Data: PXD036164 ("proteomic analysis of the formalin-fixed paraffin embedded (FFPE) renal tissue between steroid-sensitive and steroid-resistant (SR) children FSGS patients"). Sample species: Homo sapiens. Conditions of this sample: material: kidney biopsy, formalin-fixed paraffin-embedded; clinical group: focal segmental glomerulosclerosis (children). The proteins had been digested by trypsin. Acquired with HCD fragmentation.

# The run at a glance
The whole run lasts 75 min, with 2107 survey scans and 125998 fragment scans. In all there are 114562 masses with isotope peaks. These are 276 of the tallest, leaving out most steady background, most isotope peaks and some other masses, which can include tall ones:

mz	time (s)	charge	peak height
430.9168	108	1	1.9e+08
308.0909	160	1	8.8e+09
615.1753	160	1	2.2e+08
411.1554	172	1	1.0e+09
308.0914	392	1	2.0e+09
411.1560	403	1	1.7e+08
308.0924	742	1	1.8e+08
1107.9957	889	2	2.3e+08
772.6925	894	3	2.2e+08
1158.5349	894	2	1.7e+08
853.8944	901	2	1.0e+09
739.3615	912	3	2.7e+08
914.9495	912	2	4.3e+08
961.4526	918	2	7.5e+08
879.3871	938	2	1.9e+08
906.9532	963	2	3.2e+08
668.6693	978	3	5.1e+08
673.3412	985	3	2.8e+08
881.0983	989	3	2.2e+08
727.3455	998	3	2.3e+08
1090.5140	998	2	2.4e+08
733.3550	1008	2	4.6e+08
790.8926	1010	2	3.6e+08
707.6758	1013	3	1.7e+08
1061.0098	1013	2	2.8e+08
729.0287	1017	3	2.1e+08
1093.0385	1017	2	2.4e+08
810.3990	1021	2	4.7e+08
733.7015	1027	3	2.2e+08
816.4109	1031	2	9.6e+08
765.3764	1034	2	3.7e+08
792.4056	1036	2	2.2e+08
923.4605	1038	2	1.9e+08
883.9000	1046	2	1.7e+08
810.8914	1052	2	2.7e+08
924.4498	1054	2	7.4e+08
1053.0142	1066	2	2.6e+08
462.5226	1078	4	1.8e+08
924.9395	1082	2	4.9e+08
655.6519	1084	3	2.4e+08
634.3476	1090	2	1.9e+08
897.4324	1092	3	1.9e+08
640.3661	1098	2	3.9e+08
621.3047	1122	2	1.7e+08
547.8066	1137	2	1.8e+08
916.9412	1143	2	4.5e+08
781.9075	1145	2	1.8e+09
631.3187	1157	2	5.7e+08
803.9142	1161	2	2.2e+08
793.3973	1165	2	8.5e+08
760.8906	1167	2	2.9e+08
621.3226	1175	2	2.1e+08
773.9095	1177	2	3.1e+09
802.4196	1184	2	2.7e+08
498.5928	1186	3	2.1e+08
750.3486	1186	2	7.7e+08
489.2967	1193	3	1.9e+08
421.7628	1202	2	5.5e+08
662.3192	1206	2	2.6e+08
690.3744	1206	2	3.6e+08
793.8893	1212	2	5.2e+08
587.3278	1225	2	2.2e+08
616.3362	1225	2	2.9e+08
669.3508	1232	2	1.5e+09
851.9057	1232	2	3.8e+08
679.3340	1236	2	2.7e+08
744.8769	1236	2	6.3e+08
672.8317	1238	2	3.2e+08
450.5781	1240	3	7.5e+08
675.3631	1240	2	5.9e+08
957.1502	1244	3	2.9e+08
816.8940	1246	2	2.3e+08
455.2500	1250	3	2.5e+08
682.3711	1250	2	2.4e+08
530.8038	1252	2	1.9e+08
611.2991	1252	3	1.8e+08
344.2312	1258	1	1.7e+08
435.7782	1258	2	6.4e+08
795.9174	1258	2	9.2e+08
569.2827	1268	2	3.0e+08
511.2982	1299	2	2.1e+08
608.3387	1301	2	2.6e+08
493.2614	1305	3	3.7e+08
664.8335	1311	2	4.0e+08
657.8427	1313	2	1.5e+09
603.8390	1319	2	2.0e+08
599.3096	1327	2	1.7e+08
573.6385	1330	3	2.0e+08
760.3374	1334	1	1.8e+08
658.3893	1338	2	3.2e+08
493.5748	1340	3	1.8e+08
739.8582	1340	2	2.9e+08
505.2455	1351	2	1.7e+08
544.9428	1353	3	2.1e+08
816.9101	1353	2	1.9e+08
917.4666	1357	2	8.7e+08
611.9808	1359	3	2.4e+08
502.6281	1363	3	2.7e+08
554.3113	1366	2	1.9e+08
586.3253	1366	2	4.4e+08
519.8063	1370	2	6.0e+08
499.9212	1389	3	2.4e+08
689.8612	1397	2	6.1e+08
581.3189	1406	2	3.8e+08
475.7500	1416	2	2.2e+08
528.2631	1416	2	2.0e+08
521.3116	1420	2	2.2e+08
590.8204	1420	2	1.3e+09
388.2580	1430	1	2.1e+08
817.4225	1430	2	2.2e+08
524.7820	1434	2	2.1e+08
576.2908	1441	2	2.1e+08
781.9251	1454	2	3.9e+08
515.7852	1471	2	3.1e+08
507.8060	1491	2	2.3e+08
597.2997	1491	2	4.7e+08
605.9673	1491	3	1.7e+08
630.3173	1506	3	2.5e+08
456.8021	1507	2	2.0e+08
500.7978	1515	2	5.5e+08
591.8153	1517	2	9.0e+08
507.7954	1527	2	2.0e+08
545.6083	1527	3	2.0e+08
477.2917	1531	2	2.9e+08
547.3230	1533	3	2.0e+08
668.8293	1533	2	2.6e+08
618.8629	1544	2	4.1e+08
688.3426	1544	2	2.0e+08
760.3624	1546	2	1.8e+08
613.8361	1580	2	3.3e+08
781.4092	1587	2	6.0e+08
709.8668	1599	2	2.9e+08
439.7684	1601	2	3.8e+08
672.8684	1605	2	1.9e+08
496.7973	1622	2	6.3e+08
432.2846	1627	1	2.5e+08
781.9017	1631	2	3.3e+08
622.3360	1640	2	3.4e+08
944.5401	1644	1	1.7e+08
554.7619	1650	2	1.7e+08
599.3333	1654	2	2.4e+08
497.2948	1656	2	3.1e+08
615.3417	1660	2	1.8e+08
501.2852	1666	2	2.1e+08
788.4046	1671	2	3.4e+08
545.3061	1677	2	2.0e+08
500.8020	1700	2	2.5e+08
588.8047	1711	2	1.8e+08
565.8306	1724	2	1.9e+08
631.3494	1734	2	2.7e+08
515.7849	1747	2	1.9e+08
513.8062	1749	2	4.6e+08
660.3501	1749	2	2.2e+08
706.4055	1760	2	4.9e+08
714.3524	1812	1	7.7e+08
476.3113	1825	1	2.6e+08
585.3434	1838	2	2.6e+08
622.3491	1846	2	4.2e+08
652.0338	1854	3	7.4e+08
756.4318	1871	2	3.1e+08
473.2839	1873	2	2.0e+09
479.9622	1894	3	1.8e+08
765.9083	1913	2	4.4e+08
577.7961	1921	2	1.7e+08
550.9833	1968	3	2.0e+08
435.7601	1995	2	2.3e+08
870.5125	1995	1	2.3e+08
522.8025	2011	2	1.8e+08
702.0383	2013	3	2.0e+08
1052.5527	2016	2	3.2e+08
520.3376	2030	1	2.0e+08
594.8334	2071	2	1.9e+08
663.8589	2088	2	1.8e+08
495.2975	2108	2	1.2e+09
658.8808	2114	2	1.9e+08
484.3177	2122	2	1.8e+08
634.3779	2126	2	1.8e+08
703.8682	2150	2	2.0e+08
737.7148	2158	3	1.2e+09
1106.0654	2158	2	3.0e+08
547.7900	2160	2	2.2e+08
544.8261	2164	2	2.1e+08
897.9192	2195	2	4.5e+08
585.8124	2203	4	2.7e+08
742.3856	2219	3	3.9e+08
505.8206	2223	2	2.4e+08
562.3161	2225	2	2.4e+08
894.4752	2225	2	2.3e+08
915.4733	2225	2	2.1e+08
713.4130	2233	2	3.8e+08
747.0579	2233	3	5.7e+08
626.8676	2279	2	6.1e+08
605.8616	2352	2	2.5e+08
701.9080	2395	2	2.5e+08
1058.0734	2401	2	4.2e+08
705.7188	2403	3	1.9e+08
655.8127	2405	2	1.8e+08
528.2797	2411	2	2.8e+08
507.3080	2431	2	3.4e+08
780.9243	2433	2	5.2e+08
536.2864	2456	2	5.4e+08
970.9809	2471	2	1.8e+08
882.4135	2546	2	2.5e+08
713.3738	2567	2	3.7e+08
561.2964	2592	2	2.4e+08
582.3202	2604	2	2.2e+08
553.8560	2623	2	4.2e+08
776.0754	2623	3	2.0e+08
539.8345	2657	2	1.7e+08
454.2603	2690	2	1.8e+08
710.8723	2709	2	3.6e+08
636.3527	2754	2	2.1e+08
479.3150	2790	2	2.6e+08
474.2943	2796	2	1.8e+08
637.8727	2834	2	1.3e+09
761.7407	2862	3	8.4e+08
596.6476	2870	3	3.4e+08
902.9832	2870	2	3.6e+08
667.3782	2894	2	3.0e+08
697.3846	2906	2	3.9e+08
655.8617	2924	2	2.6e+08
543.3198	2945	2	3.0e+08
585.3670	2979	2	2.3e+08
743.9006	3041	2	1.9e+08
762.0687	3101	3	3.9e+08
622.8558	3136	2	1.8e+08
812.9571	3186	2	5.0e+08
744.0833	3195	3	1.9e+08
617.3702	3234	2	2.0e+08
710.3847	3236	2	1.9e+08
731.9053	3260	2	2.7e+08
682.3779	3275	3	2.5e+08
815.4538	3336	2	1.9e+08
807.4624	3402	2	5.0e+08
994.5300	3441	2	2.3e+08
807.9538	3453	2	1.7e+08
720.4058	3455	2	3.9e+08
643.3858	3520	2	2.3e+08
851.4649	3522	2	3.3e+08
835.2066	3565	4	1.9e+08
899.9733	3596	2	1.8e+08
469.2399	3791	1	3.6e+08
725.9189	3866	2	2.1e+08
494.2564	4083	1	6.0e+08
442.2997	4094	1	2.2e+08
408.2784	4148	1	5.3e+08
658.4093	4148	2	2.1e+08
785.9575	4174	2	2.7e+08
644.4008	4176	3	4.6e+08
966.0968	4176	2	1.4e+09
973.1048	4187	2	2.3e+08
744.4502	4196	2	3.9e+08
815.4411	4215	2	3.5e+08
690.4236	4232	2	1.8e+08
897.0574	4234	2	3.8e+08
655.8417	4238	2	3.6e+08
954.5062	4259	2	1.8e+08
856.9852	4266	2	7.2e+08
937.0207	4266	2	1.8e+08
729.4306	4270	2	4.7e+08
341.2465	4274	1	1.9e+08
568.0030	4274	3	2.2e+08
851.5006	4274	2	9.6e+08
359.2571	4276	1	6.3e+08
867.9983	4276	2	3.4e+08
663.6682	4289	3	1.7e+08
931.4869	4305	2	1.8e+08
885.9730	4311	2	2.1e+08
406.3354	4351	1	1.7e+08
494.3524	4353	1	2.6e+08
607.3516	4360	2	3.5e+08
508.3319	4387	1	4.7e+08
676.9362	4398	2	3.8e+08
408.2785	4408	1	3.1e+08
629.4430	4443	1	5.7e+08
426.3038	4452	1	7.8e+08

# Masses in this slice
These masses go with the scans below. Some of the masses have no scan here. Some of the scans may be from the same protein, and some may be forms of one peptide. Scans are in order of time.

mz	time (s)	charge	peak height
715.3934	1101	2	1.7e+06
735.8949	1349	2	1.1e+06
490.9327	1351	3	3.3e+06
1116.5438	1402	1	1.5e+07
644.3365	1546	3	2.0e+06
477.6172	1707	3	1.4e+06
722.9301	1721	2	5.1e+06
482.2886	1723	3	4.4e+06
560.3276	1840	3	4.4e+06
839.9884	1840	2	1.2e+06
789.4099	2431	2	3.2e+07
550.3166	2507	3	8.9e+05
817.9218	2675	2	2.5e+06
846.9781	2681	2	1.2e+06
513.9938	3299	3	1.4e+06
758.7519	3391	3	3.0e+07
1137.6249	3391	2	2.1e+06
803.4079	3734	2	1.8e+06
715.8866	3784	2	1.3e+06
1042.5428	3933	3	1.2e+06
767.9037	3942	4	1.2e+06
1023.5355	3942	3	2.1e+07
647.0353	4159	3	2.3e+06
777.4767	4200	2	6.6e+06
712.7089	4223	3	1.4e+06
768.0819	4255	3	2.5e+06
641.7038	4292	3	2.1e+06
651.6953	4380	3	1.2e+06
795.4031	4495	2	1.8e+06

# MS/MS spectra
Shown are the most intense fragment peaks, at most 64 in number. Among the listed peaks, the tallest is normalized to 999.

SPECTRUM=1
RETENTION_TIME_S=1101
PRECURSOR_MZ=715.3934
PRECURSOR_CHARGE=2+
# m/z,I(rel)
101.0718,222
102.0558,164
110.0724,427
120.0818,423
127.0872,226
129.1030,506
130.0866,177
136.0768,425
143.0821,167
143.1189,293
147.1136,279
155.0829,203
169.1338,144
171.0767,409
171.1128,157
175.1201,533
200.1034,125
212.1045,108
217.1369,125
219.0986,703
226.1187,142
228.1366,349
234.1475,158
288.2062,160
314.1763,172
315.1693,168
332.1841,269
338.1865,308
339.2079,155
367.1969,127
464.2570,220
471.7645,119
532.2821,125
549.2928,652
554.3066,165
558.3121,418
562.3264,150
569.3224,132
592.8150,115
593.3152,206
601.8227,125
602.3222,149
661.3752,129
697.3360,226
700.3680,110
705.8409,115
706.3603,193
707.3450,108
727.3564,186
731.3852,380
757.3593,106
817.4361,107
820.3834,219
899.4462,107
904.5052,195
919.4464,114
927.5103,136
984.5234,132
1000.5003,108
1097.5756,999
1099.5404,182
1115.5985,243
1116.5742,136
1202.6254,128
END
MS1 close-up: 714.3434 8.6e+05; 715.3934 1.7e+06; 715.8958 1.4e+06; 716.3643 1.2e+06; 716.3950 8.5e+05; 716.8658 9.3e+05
Matched peaks:
  147.1136 y1
  234.1475 y2
  562.3264 y5
  661.3752 y6
  904.5052 y8
  1115.5985 y10
  558.3121 y10(2+)
  1202.6254 y11
  601.8227 y11(2+)
  228.1366 b2
  315.1693 b3
  129.1030 y1-H2O
  130.0866 y1-NH3
  1097.5756 y10-H2O
  549.2928 y10-H2O(2+)
  592.8150 y11-H2O(2+)
  593.3152 y11-NH3(2+)
  602.3222 y11(2+) M+1
Proposed peptide: INSPNSK(fo)VNTLSK
Confidence: 85%
Source protein: Trifunctional enzyme subunit alpha, mitochondrial (HADHA, P40939)

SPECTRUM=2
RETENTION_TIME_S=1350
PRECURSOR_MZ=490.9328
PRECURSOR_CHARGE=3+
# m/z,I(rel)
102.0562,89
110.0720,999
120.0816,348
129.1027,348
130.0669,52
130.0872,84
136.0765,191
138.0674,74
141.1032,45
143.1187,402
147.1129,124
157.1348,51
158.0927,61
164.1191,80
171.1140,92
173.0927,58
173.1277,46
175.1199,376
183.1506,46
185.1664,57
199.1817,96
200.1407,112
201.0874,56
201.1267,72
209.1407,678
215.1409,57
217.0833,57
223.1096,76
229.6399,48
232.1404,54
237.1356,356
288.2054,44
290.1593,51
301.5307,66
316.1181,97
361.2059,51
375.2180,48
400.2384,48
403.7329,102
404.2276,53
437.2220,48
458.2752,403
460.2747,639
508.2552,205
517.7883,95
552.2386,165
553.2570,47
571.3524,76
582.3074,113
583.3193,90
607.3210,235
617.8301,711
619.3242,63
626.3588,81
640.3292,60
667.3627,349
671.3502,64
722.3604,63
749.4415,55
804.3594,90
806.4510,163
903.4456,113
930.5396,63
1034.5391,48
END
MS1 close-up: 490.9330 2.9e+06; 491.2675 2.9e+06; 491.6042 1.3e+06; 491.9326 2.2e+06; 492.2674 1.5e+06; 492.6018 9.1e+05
Matched peaks:
  175.1199 y1
  508.2552 y4
  607.3210 y5
  749.4415 y6
  375.2180 y6(2+)
  806.4510 y7
  403.7329 y7(2+)
  460.2747 y8(2+)
  517.7883 y9(2+)
  582.3074 y10(2+)
  617.8301 y11(2+)
  667.3627 y12(2+)
  237.1356 b2
  437.2220 b4
  552.2386 b5
  722.3604 b7
  158.0927 y1-NH3
  290.1593 b3-H2O
  640.3292 b12-NH3(2+)
  209.1407 a2
  143.1187 int VA-CO
  171.1140 int VA
  173.0927 int AE-CO
  200.1407 int GK(me)
  201.0874 int AE
  316.1181 int AED
  102.0562 immonium E
  110.0720 immonium H
  120.0816 immonium F
Proposed peptide: HVAEDLGK(me)VFGER
Confidence: 90%
Source protein: Trifunctional enzyme subunit alpha, mitochondrial (HADHA, P40939)

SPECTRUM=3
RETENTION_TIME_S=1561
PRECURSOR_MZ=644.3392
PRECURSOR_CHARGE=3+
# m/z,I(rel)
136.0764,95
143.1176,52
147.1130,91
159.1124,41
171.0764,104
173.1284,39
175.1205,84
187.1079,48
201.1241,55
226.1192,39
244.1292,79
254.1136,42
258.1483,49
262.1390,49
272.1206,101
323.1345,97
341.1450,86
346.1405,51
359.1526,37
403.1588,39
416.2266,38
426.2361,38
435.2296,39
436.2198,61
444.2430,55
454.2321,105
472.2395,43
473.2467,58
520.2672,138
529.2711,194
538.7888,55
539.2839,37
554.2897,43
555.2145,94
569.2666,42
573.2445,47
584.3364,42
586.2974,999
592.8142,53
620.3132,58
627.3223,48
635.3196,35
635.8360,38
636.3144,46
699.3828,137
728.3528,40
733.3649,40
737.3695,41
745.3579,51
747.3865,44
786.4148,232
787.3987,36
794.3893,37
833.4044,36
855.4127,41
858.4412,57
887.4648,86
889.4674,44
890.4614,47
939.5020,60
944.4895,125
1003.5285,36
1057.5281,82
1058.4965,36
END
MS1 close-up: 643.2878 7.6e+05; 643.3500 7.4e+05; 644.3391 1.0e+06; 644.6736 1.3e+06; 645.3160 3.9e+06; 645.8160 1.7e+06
Matched peaks:
  147.1130 y1
  262.1390 y2
  855.4127 y7
  539.2839 b4
  939.5020 b8
  538.7888 b9(2+)
  620.3132 b10(2+)
  737.3695 b12(2+)
  244.1292 y2-H2O
  728.3528 b12-H2O(2+)
  136.0764 immonium Y
Proposed peptide: (fo)-RPEKVIGMHYFSPVDK
Confidence: 25%
Alternative assignments: RPEK(fo)VIGMHYFSPVDK 10%
Source protein: Trifunctional enzyme subunit alpha, mitochondrial (HADHA, P40939), if the peptide is right

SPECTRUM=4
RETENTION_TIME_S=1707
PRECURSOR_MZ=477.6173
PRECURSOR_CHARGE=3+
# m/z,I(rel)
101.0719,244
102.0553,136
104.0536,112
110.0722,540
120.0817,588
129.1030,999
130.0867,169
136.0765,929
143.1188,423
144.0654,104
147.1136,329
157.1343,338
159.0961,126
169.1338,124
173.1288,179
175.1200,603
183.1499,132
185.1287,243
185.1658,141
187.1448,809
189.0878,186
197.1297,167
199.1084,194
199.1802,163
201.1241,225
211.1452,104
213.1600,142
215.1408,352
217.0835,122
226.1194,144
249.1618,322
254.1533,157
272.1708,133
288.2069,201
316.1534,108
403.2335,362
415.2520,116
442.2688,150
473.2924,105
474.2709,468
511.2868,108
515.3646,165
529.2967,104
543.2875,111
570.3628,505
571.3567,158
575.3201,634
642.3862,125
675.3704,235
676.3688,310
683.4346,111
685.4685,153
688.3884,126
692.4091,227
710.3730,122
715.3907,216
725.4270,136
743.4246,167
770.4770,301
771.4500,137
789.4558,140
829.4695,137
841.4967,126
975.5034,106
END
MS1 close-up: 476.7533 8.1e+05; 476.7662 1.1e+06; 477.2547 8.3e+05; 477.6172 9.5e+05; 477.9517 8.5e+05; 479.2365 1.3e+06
Matched peaks:
  175.1200 y1
  403.2335 y3
  474.2709 y4
  575.3201 y5
  789.4558 y7
  215.1408 b2
  642.3862 b6
  771.4500 y7-H2O
  197.1297 b2-H2O
  725.4270 b7-H2O
  187.1448 a2
Proposed peptide: TILKDATLTALDR
Confidence: 99%
Source protein: Trifunctional enzyme subunit alpha, mitochondrial (HADHA, P40939)

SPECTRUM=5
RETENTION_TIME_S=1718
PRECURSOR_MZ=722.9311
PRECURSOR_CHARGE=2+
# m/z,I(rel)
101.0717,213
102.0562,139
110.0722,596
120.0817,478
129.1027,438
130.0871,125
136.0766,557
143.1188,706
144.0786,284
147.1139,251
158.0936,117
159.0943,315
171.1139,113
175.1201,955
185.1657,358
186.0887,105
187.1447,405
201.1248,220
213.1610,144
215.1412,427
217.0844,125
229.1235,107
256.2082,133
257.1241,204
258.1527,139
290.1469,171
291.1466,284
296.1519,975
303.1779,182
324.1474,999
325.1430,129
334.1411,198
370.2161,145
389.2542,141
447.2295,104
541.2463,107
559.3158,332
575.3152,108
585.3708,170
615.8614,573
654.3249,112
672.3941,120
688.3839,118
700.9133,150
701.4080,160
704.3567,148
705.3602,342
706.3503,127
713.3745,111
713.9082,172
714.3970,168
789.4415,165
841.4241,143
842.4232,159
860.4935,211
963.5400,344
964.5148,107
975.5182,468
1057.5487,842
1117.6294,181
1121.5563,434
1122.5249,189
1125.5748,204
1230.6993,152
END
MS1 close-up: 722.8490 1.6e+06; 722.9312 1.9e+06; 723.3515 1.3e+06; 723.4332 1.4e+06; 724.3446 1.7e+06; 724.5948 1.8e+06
Relative to scan 4, the neutral mass is about 14.02 Da heavier. The peaks in common include scan 4's b2, y1, y5 and y7.
Matched peaks:
  175.1201 y1
  290.1469 y2
  575.3152 y5
  789.4415 y7
  860.4935 y8
  975.5182 y9
  1117.6294 y10
  559.3158 y10(2+)
  1230.6993 y11
  615.8614 y11(2+)
  672.3941 y12(2+)
  215.1412 b2
  585.3708 b5
  158.0936 y1-NH3
  370.2161 b7-H2O(2+)
  187.1447 a2
  713.9082 precursor-H2O(2+)
  714.3970 precursor-NH3(2+)
Proposed peptide: TILK(me)DATLTALDR
Confidence: 90%
Source protein: Trifunctional enzyme subunit alpha, mitochondrial (HADHA, P40939)

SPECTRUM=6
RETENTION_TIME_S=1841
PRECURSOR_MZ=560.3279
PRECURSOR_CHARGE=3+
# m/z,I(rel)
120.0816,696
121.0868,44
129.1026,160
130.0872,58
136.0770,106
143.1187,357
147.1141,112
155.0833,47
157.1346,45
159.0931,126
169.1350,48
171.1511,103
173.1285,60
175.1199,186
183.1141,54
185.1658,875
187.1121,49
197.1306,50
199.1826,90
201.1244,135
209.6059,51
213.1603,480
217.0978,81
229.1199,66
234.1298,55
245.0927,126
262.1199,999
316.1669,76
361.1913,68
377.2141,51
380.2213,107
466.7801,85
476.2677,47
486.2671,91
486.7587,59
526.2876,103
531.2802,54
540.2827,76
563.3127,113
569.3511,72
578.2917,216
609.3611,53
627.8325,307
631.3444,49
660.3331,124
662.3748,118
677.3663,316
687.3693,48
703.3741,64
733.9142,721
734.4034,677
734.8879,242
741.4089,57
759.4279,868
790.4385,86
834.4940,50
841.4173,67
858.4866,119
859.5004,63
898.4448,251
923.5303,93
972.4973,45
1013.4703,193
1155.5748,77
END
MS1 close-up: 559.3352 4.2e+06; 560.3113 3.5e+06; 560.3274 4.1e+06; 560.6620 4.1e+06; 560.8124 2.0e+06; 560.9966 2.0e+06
Matched peaks:
  175.1199 y1
  377.2141 y3
  540.2827 y4
  841.4173 y7
  898.4448 y8
  1013.4703 y9
  1155.5748 y10
  578.2917 y10(2+)
  627.8325 y11(2+)
  677.3663 y12(2+)
  733.9142 y13(2+)
  790.4385 y14(2+)
  213.1603 b2
  185.1658 a2
  155.0833 int GP
  120.0816 immonium F
  136.0770 immonium Y
  121.0868 immonium F M+1
Proposed peptide: VIIVVK(me)DGPGFYTTR
Confidence: 90%
Source protein: Trifunctional enzyme subunit alpha, mitochondrial (HADHA, P40939)

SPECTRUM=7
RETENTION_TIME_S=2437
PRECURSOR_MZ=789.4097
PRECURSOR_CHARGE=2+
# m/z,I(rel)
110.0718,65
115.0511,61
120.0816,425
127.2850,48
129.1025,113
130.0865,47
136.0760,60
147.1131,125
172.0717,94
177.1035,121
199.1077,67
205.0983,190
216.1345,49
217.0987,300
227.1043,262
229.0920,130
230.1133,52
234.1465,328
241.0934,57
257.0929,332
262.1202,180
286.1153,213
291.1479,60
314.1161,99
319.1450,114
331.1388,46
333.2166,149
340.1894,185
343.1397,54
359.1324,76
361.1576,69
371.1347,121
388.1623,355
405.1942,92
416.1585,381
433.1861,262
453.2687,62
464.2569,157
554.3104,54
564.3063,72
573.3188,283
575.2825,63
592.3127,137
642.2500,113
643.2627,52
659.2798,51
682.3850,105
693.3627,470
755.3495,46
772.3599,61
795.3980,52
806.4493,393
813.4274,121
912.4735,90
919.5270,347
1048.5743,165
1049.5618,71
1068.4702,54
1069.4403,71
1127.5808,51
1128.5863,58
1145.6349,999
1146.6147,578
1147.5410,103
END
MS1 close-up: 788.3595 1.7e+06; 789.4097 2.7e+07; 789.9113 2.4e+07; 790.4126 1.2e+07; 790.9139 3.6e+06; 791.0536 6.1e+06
Matched peaks:
  147.1131 y1
  234.1465 y2
  333.2166 y3
  464.2569 y4
  592.3127 y5
  693.3627 y6
  806.4493 y7
  919.5270 y8
  1048.5743 y9
  1145.6349 y10
  573.3188 y10(2+)
  205.0983 b2
  262.1202 b3
  319.1450 b4
  433.1861 b5
  659.2798 b7
  772.3599 b8
  129.1025 y1-H2O
  130.0865 y1-NH3
  216.1345 y2-H2O
  575.2825 y5-NH3
  1128.5863 y10-NH3
  564.3063 y10-H2O(2+)
  416.1585 b5-NH3
  642.2500 b7-NH3
  755.3495 b8-NH3
  177.1035 a2
  291.1479 a4
  115.0511 int GG
  172.0717 int GN
  199.1077 int PE-CO
  227.1043 int PE
  230.1133 int TQ
  286.1153 int GGGN
  340.1894 int PEL
  361.1576 int TQM
  682.3850 int PELLTQ
  120.0816 immonium F
Proposed peptide: FGGGNPELLTQMVSK
Confidence: 99%
Source protein: Trifunctional enzyme subunit alpha, mitochondrial (HADHA, P40939)

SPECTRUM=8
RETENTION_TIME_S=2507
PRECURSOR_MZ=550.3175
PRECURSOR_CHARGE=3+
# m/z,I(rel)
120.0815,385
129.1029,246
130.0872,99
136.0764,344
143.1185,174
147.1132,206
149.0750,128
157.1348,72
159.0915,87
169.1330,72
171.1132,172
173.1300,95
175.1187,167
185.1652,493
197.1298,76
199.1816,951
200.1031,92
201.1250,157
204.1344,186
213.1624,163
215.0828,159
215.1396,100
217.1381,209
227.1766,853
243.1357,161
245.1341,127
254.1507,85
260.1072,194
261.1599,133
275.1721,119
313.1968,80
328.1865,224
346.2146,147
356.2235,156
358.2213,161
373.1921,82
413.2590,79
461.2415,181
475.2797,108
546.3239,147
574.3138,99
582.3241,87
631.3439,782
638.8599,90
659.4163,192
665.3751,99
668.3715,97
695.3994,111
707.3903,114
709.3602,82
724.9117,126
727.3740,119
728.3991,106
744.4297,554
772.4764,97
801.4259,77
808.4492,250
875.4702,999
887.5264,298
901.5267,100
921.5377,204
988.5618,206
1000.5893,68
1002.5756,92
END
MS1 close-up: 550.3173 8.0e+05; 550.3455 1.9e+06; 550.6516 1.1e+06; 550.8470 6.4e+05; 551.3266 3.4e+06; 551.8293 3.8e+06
Matched peaks:
  147.1132 y1
  707.3903 y6
  808.4492 y7
  921.5377 y8
  582.3241 y10(2+)
  638.8599 y11(2+)
  260.1072 b2
  373.1921 b3
  728.3991 b6
  129.1029 y1-H2O
  130.0872 y1-NH3
  159.0915 y3-H2O(2+)
Proposed peptide: MQLLEIITTEK(me)TSK
Confidence: 30%
Alternative assignments: MQLLEIITTE(me)KTSK 10%
Source protein: Trifunctional enzyme subunit alpha, mitochondrial (HADHA, P40939), if the peptide is right

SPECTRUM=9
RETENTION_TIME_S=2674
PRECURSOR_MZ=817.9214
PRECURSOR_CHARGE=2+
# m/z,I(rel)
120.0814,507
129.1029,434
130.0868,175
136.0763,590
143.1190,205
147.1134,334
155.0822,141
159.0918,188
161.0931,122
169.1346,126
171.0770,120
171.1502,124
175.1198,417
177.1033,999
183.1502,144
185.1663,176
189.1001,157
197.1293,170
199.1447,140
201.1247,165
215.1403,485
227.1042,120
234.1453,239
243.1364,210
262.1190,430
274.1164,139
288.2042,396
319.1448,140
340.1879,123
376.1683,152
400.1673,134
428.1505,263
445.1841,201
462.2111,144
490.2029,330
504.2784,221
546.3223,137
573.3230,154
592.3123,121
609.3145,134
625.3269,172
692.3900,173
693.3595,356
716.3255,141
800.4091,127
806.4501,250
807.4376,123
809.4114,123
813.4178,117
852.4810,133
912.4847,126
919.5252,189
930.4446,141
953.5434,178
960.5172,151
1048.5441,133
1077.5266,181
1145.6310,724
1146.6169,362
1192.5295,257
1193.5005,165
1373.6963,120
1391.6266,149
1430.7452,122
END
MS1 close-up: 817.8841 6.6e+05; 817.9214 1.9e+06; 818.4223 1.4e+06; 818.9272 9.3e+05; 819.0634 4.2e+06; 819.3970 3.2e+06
Relative to scan 7, this peptide measures about 57.02 Da heavier. The peaks in common include scan 7's y1, y2, y5, y6, y7, y8, y10 and y10(2+). Shifted by that mass: scan 7's b2 to 262.1190, b3 to 319.1448, b4 to 376.1683, b5 to 490.2029.
Matched peaks:
  147.1134 y1
  234.1453 y2
  592.3123 y5
  693.3595 y6
  806.4501 y7
  919.5252 y8
  1145.6310 y10
  573.3230 y10(2+)
  1373.6963 y13
  1430.7452 y14
  262.1190 b2
  319.1448 b3
  376.1683 b4
  490.2029 b5
  129.1029 y1-H2O
  130.0868 y1-NH3
  177.1033 a1
  462.2111 a5
  809.4114 precursor-NH3(2+)
  340.1879 int PEL
  120.0814 immonium F
Proposed peptide: (cam)-FGGGNPELLTQMVSK
Confidence: 90%
Source protein: Trifunctional enzyme subunit alpha, mitochondrial (HADHA, P40939)

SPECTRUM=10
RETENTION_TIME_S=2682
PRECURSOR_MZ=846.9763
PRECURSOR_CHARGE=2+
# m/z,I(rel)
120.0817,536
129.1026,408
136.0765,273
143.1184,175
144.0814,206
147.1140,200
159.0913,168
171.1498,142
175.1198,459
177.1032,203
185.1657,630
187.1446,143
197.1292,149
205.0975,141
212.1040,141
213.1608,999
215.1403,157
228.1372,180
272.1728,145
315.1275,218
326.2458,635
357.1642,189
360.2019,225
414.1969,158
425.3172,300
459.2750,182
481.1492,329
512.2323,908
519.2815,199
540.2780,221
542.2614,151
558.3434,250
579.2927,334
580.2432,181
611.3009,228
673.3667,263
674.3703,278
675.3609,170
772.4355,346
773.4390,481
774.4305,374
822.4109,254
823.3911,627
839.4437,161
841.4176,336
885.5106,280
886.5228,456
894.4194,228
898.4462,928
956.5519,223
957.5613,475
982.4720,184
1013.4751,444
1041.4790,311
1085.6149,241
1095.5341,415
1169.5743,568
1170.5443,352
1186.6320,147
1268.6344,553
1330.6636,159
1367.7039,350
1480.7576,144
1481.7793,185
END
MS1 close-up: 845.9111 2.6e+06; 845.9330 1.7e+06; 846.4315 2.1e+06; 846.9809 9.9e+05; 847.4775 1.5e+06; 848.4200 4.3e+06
Compared with scan 6, the neutral mass is about 13.98 Da heavier. Shared peaks include scan 6's b2, y1, y4, y7, y8 and y9. Moved by the same mass: scan 6's y10 to 1169.5743.
Matched peaks:
  175.1198 y1
  540.2780 y4
  841.4176 y7
  898.4462 y8
  1013.4751 y9
  1169.5743 y10
  1268.6344 y11
  1367.7039 y12
  213.1608 b2
  326.2458 b3
  425.3172 b4
  185.1657 a2
  212.1040 int GPG
  120.0817 immonium F
  136.0765 immonium Y
Proposed peptide: VIIVVK(fo)DGPGFYTTR
Confidence: 90%
Source protein: Trifunctional enzyme subunit alpha, mitochondrial (HADHA, P40939)

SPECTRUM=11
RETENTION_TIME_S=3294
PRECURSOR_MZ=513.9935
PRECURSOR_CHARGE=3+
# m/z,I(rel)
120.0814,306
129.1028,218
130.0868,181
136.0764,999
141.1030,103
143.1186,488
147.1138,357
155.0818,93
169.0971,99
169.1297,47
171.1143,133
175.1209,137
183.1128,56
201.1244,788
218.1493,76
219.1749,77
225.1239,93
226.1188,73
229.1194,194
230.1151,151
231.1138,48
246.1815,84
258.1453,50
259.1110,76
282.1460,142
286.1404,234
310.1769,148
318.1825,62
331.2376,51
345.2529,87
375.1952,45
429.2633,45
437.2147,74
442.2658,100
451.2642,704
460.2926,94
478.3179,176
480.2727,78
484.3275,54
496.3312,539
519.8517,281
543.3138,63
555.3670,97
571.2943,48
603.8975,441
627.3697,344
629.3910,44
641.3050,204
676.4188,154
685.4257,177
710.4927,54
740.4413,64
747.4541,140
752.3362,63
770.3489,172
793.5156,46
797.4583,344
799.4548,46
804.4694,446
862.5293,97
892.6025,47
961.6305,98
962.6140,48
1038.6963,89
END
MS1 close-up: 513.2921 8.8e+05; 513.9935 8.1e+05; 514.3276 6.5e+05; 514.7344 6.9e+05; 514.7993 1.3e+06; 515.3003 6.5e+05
Matched peaks:
  147.1138 y1
  246.1815 y2
  345.2529 y3
  1038.6963 y9
  519.8517 y9(2+)
  555.3670 y10(2+)
  603.8975 y11(2+)
  685.4257 y12(2+)
  171.1143 b2
  129.1028 y1-H2O
  130.0868 y1-NH3
  442.2658 y4-H2O
  676.4188 y12-H2O(2+)
  143.1186 a2
  136.0764 immonium Y
Proposed peptide: GLYPAPLK(me)IIDVVK
Confidence: 80%
Alternative assignments: GLYPAPLKIID(me)VVK 5%
Source protein: Trifunctional enzyme subunit alpha, mitochondrial (HADHA, P40939)

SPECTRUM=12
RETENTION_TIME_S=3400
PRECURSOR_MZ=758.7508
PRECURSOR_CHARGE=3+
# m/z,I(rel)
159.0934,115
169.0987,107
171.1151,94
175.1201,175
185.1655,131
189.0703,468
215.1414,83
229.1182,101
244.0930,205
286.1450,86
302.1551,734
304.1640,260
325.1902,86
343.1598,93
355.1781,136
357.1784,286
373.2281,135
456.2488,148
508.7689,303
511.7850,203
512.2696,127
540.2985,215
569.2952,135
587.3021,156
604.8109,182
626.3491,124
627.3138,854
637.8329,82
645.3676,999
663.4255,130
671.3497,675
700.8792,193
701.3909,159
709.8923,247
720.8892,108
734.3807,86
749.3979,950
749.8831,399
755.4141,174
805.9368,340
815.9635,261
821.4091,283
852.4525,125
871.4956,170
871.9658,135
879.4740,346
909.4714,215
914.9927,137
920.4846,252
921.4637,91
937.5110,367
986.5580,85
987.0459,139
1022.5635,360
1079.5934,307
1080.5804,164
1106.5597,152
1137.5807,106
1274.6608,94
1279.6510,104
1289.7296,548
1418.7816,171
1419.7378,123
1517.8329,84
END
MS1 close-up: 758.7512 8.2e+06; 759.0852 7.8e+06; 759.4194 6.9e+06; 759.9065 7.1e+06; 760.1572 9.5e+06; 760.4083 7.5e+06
Matched peaks:
  175.1201 y1
  304.1640 y2
  627.3138 y5
  755.4141 y6
  1022.5635 y9
  511.7850 y9(2+)
  1079.5934 y10
  540.2985 y10(2+)
  1289.7296 y12
  645.3676 y12(2+)
  1418.7816 y13
  709.8923 y13(2+)
  1517.8329 y14
  815.9635 y15(2+)
  937.5110 y17(2+)
  987.0459 y18(2+)
  189.0703 b2
  302.1551 b3
  700.8792 y13-H2O(2+)
  171.1151 int GL
  229.1182 int VE
  244.0930 int DQ
  325.1902 int LGPG
  357.1784 int DQL
  456.2488 int LVDQ
Proposed peptide: MGLVDQLVEPLGPGLKPPEER
Confidence: 99%
Source protein: Trifunctional enzyme subunit alpha, mitochondrial (HADHA, P40939)
Likely also present: ELPAWVSFPDVEK (2+), giving y6 734.3807, y7 821.4091, y8 920.4846, y9 1106.5597

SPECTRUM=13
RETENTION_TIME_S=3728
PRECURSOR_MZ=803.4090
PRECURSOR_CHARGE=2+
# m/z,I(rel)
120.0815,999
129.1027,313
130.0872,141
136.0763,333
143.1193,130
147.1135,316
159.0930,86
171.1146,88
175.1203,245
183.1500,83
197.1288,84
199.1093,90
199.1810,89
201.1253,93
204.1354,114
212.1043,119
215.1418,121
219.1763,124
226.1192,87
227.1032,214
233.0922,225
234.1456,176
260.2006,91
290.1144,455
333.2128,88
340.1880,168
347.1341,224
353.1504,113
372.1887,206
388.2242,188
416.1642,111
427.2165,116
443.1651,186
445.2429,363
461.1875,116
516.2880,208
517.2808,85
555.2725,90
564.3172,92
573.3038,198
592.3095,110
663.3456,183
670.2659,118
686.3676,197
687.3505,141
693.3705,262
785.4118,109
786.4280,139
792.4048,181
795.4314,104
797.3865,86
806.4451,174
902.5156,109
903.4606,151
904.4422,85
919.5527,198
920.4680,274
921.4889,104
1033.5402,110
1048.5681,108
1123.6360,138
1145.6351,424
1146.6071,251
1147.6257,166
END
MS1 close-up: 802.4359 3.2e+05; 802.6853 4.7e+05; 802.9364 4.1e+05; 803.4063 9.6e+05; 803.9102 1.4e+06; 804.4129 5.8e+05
Against scan 7, this peptide measures about 28.00 Da heavier. Recurring here: that scan's y1, y2, y3, y5, y6, y7, y9 and y10. Moved by the same mass: that scan's b2 to 233.0922, b3 to 290.1144, b4 to 347.1341.
Matched peaks:
  147.1135 y1
  234.1456 y2
  333.2128 y3
  592.3095 y5
  693.3705 y6
  806.4451 y7
  1048.5681 y9
  1145.6351 y10
  687.3505 y13(2+)
  233.0922 b2
  290.1144 b3
  347.1341 b4
  129.1027 y1-H2O
  130.0872 y1-NH3
  902.5156 y8-NH3
  564.3172 y10-H2O(2+)
  443.1651 b5-H2O
  340.1880 int PEL
  120.0815 immonium F
Proposed peptide: (fo)-FGGGNPELLTQMVSK
Confidence: 85%
Source protein: Trifunctional enzyme subunit alpha, mitochondrial (HADHA, P40939)

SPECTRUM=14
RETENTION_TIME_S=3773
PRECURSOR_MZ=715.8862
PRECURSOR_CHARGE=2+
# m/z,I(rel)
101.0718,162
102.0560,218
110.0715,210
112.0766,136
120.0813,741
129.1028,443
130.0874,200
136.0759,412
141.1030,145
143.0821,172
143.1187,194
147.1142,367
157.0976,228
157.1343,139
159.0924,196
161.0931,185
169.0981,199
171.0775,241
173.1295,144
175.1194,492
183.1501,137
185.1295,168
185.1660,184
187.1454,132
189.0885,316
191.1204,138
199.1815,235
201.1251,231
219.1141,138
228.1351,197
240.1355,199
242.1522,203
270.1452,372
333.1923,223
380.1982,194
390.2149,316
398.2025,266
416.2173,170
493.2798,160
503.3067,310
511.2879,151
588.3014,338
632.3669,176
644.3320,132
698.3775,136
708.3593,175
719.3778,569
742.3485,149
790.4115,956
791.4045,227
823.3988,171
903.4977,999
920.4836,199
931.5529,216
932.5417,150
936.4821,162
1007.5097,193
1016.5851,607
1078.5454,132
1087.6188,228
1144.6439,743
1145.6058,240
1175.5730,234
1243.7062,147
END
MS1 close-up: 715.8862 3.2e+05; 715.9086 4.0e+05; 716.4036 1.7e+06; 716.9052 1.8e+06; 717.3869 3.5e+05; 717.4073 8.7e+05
Matched peaks:
  175.1194 y1
  333.1923 y3
  708.3593 y6
  823.3988 y7
  936.4821 y8
  1007.5097 y9
  1078.5454 y10
  1175.5730 y11
  588.3014 y11(2+)
  157.0976 b2
  129.1028 a2
Proposed peptide: VGVPAALDMMLTGR
Confidence: 99%
Source protein: Trifunctional enzyme subunit alpha, mitochondrial (HADHA, P40939)

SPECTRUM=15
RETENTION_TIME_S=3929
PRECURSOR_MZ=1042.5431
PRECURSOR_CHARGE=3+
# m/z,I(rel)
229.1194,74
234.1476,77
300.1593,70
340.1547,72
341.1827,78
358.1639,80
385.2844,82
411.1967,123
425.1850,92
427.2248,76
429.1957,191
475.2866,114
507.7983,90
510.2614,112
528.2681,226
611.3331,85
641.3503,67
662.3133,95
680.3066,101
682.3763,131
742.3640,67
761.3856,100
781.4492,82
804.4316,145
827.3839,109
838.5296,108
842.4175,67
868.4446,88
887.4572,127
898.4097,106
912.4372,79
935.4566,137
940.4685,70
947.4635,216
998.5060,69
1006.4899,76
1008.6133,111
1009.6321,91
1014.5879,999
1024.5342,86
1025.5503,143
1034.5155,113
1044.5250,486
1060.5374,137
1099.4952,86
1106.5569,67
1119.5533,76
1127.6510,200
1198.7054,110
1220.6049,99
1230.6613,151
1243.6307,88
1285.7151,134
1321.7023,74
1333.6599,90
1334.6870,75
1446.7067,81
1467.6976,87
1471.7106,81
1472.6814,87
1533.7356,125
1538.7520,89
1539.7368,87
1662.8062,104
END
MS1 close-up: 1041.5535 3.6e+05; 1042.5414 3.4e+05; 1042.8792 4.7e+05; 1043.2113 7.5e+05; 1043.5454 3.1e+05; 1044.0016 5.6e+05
Matched peaks:
  234.1476 y2
  475.2866 y5
  804.4316 y8
  1014.5879 y10
  507.7983 y10(2+)
  1127.6510 y11
  1198.7054 y12
  1285.7151 y13
  229.1194 b2
  358.1639 b3
  429.1957 b4
  528.2681 b5
  641.3503 b6
  1467.6976 b12
  1538.7520 b13
  1446.7067 b27(2+)
  340.1547 b3-H2O
  510.2614 b5-H2O
Proposed peptide: EVEAVIPDH(cam)C(cam)IFASNTSALPISEIAAVSK
Confidence: 65%
Alternative assignments: EVEAVIPD(cam)HC(cam)IFASNTSALPISEIAAVSK 5%
Source protein: Trifunctional enzyme subunit alpha, mitochondrial (HADHA, P40939), if the peptide is right

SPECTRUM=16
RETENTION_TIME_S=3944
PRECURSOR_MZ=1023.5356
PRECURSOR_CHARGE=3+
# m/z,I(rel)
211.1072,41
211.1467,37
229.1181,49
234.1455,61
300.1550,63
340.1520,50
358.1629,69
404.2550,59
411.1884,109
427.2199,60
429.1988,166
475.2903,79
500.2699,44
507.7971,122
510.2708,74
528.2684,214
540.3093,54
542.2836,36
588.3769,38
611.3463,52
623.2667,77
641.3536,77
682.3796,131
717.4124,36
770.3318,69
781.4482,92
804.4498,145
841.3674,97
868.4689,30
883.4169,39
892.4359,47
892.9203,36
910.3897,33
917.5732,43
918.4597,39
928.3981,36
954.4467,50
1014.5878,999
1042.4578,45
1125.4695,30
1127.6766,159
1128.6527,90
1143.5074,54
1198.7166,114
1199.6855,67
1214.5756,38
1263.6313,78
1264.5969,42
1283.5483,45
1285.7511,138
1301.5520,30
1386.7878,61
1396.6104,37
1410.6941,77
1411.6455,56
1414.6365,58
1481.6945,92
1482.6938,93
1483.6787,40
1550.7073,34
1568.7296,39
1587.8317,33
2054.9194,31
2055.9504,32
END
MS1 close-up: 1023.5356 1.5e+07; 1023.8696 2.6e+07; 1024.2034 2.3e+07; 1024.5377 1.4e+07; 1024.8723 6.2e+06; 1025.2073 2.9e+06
Matched peaks:
  234.1455 y2
  404.2550 y4
  475.2903 y5
  588.3769 y6
  717.4124 y7
  804.4498 y8
  1014.5878 y10
  507.7971 y10(2+)
  1127.6766 y11
  1198.7166 y12
  1285.7511 y13
  1386.7878 y14
  1587.8317 y16
  229.1181 b2
  358.1629 b3
  429.1988 b4
  528.2684 b5
  641.3536 b6
  1410.6941 b12
  1481.6945 b13
  1568.7296 b14
  892.4359 b16(2+)
  211.1072 b2-H2O
  340.1520 b3-H2O
  411.1884 b4-H2O
  1550.7073 b14-H2O
  883.4169 b16-H2O(2+)
  500.2699 a5
  211.1467 int IP
  300.1550 int VEA
  427.2199 int PISE
  540.3093 int PISEI
  611.3463 int PISEIA
  623.2667 int PDHC(cam)I
  770.3318 int PDHC(cam)IF
  1482.6938 b13 M+1
Proposed peptide: EVEAVIPDHC(cam)IFASNTSALPISEIAAVSK
Confidence: 99%
Source protein: Trifunctional enzyme subunit alpha, mitochondrial (HADHA, P40939)

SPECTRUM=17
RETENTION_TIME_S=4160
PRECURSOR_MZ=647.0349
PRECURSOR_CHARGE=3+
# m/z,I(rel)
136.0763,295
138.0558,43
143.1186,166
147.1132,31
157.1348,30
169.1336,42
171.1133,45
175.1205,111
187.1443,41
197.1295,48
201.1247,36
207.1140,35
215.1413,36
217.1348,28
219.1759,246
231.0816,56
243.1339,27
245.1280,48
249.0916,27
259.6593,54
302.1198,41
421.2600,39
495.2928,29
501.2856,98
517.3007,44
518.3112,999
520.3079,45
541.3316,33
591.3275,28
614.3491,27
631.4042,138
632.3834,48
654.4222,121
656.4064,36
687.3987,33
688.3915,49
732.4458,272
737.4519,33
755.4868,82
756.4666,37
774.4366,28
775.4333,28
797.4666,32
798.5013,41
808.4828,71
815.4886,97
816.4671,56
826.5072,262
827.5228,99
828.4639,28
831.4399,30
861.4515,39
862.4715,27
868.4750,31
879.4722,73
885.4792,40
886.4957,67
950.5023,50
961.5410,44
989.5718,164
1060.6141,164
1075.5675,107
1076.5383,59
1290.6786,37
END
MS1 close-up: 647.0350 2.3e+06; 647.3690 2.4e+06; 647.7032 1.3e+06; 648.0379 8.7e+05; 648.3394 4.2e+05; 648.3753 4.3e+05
Matched peaks:
  175.1205 y1
  421.2600 y3
  518.3112 y4
  259.6593 y4(2+)
  631.4042 y5
  732.4458 y6
  879.4722 y7
  950.5023 y8
  171.1133 b2
  541.3316 b5
  654.4222 b6
  826.5072 b8
  989.5718 b9
  495.2928 b9(2+)
  1060.6141 b10
  501.2856 y4-NH3
  861.4515 y7-H2O
  737.4519 b7-H2O
  808.4828 b8-H2O
  1290.6786 b12-H2O
  143.1186 a2
  187.1443 int LT-CO
  197.1295 int LT-H2O
  215.1413 int LT
  217.1348 int PF-CO
  231.0816 int M(ox)T-H2O
  245.1280 int PF
  249.0916 int M(ox)T
  136.0763 immonium Y
Proposed peptide: GLVEK(me)LTAYAM(ox)TIPFVR
Confidence: 65%
Alternative assignments: GLVE(me)KLTAYAM(ox)TIPFVR 25%
Source protein: Trifunctional enzyme subunit alpha, mitochondrial (HADHA, P40939)

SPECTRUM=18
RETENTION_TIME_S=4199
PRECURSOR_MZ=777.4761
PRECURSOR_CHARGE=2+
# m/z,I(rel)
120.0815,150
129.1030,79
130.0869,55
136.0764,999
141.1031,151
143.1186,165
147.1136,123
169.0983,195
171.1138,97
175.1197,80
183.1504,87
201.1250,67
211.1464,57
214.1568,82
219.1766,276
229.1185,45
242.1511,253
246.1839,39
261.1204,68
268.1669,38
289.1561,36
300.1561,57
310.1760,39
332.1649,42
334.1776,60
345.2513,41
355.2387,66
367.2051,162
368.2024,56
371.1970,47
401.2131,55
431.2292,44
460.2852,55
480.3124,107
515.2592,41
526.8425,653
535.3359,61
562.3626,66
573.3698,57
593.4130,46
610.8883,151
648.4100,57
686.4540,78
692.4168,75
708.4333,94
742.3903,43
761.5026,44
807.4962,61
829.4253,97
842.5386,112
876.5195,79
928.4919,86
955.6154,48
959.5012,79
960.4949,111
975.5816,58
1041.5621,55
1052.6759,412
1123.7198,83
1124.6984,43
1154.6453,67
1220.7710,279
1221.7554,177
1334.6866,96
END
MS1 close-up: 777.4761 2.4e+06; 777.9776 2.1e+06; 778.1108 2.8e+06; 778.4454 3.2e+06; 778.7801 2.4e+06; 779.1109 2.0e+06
Matched peaks:
  147.1136 y1
  246.1839 y2
  345.2513 y3
  460.2852 y4
  573.3698 y5
  686.4540 y6
  842.5386 y7
  955.6154 y8
  1052.6759 y9
  526.8425 y9(2+)
  1123.7198 y10
  562.3626 y10(2+)
  1220.7710 y11
  610.8883 y11(2+)
  692.4168 y12(2+)
  171.1138 b2
  334.1776 b3
  431.2292 b4
  129.1030 y1-H2O
  130.0869 y1-NH3
  143.1186 a2
  141.1031 int PA-CO
  169.0983 int PA
  183.1504 int PL-CO
  201.1250 int ID-CO
  211.1464 int PL
  229.1185 int ID
  332.1649 int YPA
  648.4100 int PAPLK(fo)I
  708.4333 int PLK(fo)IID
  136.0764 immonium Y
Proposed peptide: GLYPAPLK(fo)IIDVVK
Confidence: 90%
Source protein: Trifunctional enzyme subunit alpha, mitochondrial (HADHA, P40939)

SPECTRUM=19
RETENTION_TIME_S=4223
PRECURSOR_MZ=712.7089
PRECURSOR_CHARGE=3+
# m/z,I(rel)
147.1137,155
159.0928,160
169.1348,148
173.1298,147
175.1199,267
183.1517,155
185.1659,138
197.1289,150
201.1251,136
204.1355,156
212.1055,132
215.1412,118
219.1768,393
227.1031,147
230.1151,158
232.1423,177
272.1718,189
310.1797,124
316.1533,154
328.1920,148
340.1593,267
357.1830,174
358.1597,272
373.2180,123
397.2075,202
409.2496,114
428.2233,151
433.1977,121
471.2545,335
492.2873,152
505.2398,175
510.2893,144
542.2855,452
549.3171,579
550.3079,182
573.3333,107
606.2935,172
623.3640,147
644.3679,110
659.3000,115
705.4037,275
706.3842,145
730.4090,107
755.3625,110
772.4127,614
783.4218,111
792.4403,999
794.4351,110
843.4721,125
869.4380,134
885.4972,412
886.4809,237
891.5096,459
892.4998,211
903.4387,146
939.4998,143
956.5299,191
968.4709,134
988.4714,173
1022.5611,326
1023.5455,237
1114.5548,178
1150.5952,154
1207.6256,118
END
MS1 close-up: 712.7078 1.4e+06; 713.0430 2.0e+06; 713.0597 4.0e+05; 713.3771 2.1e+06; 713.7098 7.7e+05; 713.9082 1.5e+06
Matched peaks:
  175.1199 y1
  232.1423 y2
  492.2873 y4
  549.3171 y5
  705.4037 y6
  792.4403 y7
  891.5096 y8
  1022.5611 y9
  1150.5952 y10
  1114.5548 b11
  328.1920 y3-NH3
  730.4090 y13-H2O(2+)
  843.4721 y15-H2O(2+)
  968.4709 b10-H2O
Proposed peptide: FGGGNPELLTQMVSK(fo)GFLGR
Confidence: 40%
Source protein: Trifunctional enzyme subunit alpha, mitochondrial (HADHA, P40939), if the peptide is right

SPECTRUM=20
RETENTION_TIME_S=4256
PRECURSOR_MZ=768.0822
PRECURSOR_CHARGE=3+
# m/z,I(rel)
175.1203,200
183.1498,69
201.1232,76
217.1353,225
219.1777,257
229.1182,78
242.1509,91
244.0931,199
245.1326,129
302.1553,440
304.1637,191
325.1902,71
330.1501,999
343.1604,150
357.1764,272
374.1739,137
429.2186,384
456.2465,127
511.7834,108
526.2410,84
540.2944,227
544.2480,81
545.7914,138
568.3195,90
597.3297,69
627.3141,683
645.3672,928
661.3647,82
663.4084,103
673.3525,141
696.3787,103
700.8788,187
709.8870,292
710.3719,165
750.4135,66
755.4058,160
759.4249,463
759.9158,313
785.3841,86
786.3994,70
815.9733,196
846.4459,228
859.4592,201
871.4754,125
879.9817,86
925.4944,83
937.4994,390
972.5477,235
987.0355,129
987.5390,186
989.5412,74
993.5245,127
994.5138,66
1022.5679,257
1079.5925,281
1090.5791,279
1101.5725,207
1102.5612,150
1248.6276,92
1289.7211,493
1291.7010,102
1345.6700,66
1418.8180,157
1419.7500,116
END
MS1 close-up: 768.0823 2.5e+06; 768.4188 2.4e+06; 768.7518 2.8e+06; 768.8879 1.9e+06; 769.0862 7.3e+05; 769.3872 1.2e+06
Compared with scan 12, the neutral mass is about 27.99 Da heavier. The peaks in common include scan 12's y10, y10(2+), y12, y12(2+), y13(2+), y15(2+), y17(2+) and y18(2+). Moved by the same mass: scan 12's b3 to 330.1501.
Matched peaks:
  175.1203 y1
  304.1637 y2
  627.3141 y5
  755.4058 y6
  925.4944 y8
  1022.5679 y9
  511.7834 y9(2+)
  1079.5925 y10
  540.2944 y10(2+)
  1289.7211 y12
  645.3672 y12(2+)
  709.8870 y13(2+)
  759.4249 y14(2+)
  815.9733 y15(2+)
  879.9817 y16(2+)
  937.4994 y17(2+)
  987.0355 y18(2+)
  330.1501 b3
  429.2186 b4
  544.2480 b5
  785.3841 b7
  700.8788 y13-H2O(2+)
  750.4135 y14-H2O(2+)
  871.4754 y16-NH3(2+)
  526.2410 b5-H2O
  302.1553 a3
  201.1232 int VE-CO
  229.1182 int VE
  242.1509 int QL
  244.0931 int DQ
  325.1902 int LGPG
  343.1604 int VDQ
  357.1764 int DQL
  456.2465 int LVDQ
  987.5390 y18(2+) M+1
Proposed peptide: (fo)-MGLVDQLVEPLGPGLKPPEER
Confidence: 80%
Source protein: Trifunctional enzyme subunit alpha, mitochondrial (HADHA, P40939), if the peptide is right

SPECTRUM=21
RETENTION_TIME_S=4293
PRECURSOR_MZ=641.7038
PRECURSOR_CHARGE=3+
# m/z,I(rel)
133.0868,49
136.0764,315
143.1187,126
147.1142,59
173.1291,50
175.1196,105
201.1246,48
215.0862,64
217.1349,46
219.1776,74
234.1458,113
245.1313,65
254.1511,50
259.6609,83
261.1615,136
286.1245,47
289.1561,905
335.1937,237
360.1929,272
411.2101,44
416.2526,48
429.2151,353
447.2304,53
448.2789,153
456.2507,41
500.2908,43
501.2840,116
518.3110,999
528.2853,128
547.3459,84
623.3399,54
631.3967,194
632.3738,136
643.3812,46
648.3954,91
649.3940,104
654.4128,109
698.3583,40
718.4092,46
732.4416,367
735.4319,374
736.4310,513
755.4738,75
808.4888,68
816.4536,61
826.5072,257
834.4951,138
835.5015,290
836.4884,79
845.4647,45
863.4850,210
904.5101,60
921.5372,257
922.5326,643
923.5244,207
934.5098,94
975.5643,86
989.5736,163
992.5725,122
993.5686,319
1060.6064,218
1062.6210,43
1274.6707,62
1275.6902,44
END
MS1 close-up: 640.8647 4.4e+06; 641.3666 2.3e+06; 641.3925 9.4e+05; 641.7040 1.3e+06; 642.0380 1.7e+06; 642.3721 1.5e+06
Matched peaks:
  175.1196 y1
  518.3110 y4
  259.6609 y4(2+)
  631.3967 y5
  732.4416 y6
  863.4850 y7
  934.5098 y8
  654.4128 b6
  755.4738 b7
  826.5072 b8
  989.5736 b9
  1060.6064 b10
  501.2840 y4-NH3
  845.4647 y7-H2O
  808.4888 b8-H2O
  1274.6707 b12-H2O
  816.4536 b15-H2O(2+)
  143.1187 a2
  136.0764 immonium Y
Proposed peptide: GLVEK(me)LTAYAMTIPFVR
Confidence: 65%
Alternative assignments: GLVE(me)KLTAYAMTIPFVR 25%
Source protein: Trifunctional enzyme subunit alpha, mitochondrial (HADHA, P40939)

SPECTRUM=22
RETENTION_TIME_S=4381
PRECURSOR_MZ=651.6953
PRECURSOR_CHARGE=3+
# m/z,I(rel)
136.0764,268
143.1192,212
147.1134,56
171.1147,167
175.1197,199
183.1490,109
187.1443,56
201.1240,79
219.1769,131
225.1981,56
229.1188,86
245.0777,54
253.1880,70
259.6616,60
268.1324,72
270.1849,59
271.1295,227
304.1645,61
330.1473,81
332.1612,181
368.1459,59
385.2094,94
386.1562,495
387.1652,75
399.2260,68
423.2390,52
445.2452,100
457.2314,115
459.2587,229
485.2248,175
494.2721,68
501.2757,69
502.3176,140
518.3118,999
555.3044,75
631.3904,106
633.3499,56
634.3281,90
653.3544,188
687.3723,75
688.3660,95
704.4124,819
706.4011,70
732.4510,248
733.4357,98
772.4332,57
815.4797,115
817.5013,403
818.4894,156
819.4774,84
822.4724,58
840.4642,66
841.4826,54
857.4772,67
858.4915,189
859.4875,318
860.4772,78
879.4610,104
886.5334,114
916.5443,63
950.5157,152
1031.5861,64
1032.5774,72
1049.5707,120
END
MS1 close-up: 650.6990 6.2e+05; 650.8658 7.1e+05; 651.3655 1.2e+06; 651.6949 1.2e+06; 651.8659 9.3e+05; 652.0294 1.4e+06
Matched peaks:
  175.1197 y1
  518.3118 y4
  259.6616 y4(2+)
  631.3904 y5
  732.4510 y6
  879.4610 y7
  950.5157 y8
  171.1147 b2
  270.1849 b3
  399.2260 b4
  555.3044 b5
  501.2757 y4-NH3
  815.4797 y7-CH4SO
  634.3281 y11-H2O(2+)
  822.4724 b8-H2O
  143.1192 a2
  385.2094 int VEK(fo)
  136.0764 immonium Y
Proposed peptide: GLVEK(fo)LTAYAM(ox)TIPFVR
Confidence: 90%
Source protein: Trifunctional enzyme subunit alpha, mitochondrial (HADHA, P40939)

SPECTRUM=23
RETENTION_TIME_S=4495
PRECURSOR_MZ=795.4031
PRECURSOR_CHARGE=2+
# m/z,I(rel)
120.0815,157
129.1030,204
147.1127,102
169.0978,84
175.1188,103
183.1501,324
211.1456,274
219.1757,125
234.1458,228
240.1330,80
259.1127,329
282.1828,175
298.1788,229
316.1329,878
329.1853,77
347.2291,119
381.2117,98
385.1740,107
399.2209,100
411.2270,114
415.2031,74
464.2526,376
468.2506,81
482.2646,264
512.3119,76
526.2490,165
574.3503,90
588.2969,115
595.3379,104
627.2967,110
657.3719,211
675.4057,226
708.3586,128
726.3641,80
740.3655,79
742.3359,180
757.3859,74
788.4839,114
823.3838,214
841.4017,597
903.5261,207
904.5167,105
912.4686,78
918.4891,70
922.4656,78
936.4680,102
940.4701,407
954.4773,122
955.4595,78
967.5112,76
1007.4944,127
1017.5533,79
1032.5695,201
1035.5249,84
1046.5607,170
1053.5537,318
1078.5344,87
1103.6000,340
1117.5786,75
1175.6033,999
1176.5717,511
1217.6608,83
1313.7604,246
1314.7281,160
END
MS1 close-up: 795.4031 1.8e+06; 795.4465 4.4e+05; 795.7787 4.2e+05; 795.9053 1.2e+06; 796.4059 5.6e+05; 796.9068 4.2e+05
Compared with scan 14, the neutral mass is about 159.03 Da heavier. The peaks in common include scan 14's y1, y6, y7, y8, y9, y10 and y11(2+). Moved by the same mass: that scan's b2 to 316.1329 (b3 here).
Matched peaks:
  175.1188 y1
  708.3586 y6
  823.3838 y7
  936.4680 y8
  1007.4944 y9
  1078.5344 y10
  1175.6033 y11
  588.2969 y11(2+)
  259.1127 b2
  316.1329 b3
  415.2031 b4
  240.1330 int PAA
  468.2506 int PAALD
Proposed peptide: (fo)-MVGVPAALDMMLTGR
Confidence: 85%
Source protein: Trifunctional enzyme subunit alpha, mitochondrial (HADHA, P40939)

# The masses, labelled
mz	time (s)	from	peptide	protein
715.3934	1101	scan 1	INSPNSK(fo)VNTLSK	HADHA
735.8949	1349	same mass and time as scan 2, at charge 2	HVAEDLGK(me)VFGER	HADHA
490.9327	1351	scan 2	HVAEDLGK(me)VFGER	HADHA
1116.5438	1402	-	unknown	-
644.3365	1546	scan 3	(fo)-RPEKVIGMHYFSPVDK (only a guess)	HADHA, if the peptide is right
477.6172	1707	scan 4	TILKDATLTALDR	HADHA
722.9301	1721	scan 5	TILK(me)DATLTALDR	HADHA
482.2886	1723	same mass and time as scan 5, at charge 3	TILK(me)DATLTALDR	HADHA
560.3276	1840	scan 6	VIIVVK(me)DGPGFYTTR	HADHA
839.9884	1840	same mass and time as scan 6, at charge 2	VIIVVK(me)DGPGFYTTR	HADHA
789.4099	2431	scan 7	FGGGNPELLTQMVSK	HADHA
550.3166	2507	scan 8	MQLLEIITTEK(me)TSK (only a guess)	HADHA, if the peptide is right
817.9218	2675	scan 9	(cam)-FGGGNPELLTQMVSK	HADHA
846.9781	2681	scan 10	VIIVVK(fo)DGPGFYTTR	HADHA
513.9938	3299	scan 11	GLYPAPLK(me)IIDVVK (site uncertain)	HADHA
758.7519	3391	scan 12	MGLVDQLVEPLGPGLKPPEER	HADHA
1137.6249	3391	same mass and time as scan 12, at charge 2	MGLVDQLVEPLGPGLKPPEER	HADHA
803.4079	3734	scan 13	(fo)-FGGGNPELLTQMVSK	HADHA
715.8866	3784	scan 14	VGVPAALDMMLTGR	HADHA
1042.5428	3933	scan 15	EVEAVIPDH(cam)C(cam)IFASNTSALPISEIAAVSK (uncertain)	HADHA, if the peptide is right
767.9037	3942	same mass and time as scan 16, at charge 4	EVEAVIPDHC(cam)IFASNTSALPISEIAAVSK	HADHA
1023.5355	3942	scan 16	EVEAVIPDHC(cam)IFASNTSALPISEIAAVSK	HADHA
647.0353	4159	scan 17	GLVEK(me)LTAYAM(ox)TIPFVR (site uncertain)	HADHA
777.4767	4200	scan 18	GLYPAPLK(fo)IIDVVK	HADHA
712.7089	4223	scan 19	FGGGNPELLTQMVSK(fo)GFLGR (only a guess)	HADHA, if the peptide is right
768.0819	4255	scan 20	(fo)-MGLVDQLVEPLGPGLKPPEER (uncertain)	HADHA, if the peptide is right
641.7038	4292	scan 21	GLVEK(me)LTAYAMTIPFVR (site uncertain)	HADHA
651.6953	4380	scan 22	GLVEK(fo)LTAYAM(ox)TIPFVR	HADHA
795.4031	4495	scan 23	(fo)-MVGVPAALDMMLTGR	HADHA

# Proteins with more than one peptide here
- Scans 1, 2, 4, 5, 6, 7, 9, 10, 11, 12, 13, 14, 16, 17, 18, 21, 22 and 23: 11 peptides of Trifunctional enzyme subunit alpha, mitochondrial (HADHA, P40939). These scans cover residues 54-66, 191-205, 215-235, 263-279, 296-309, 387-399, 461-489, 535-549 and 598-625 of its 763 residues. Scans 3, 8, 15, 19 and 20 may belong here too.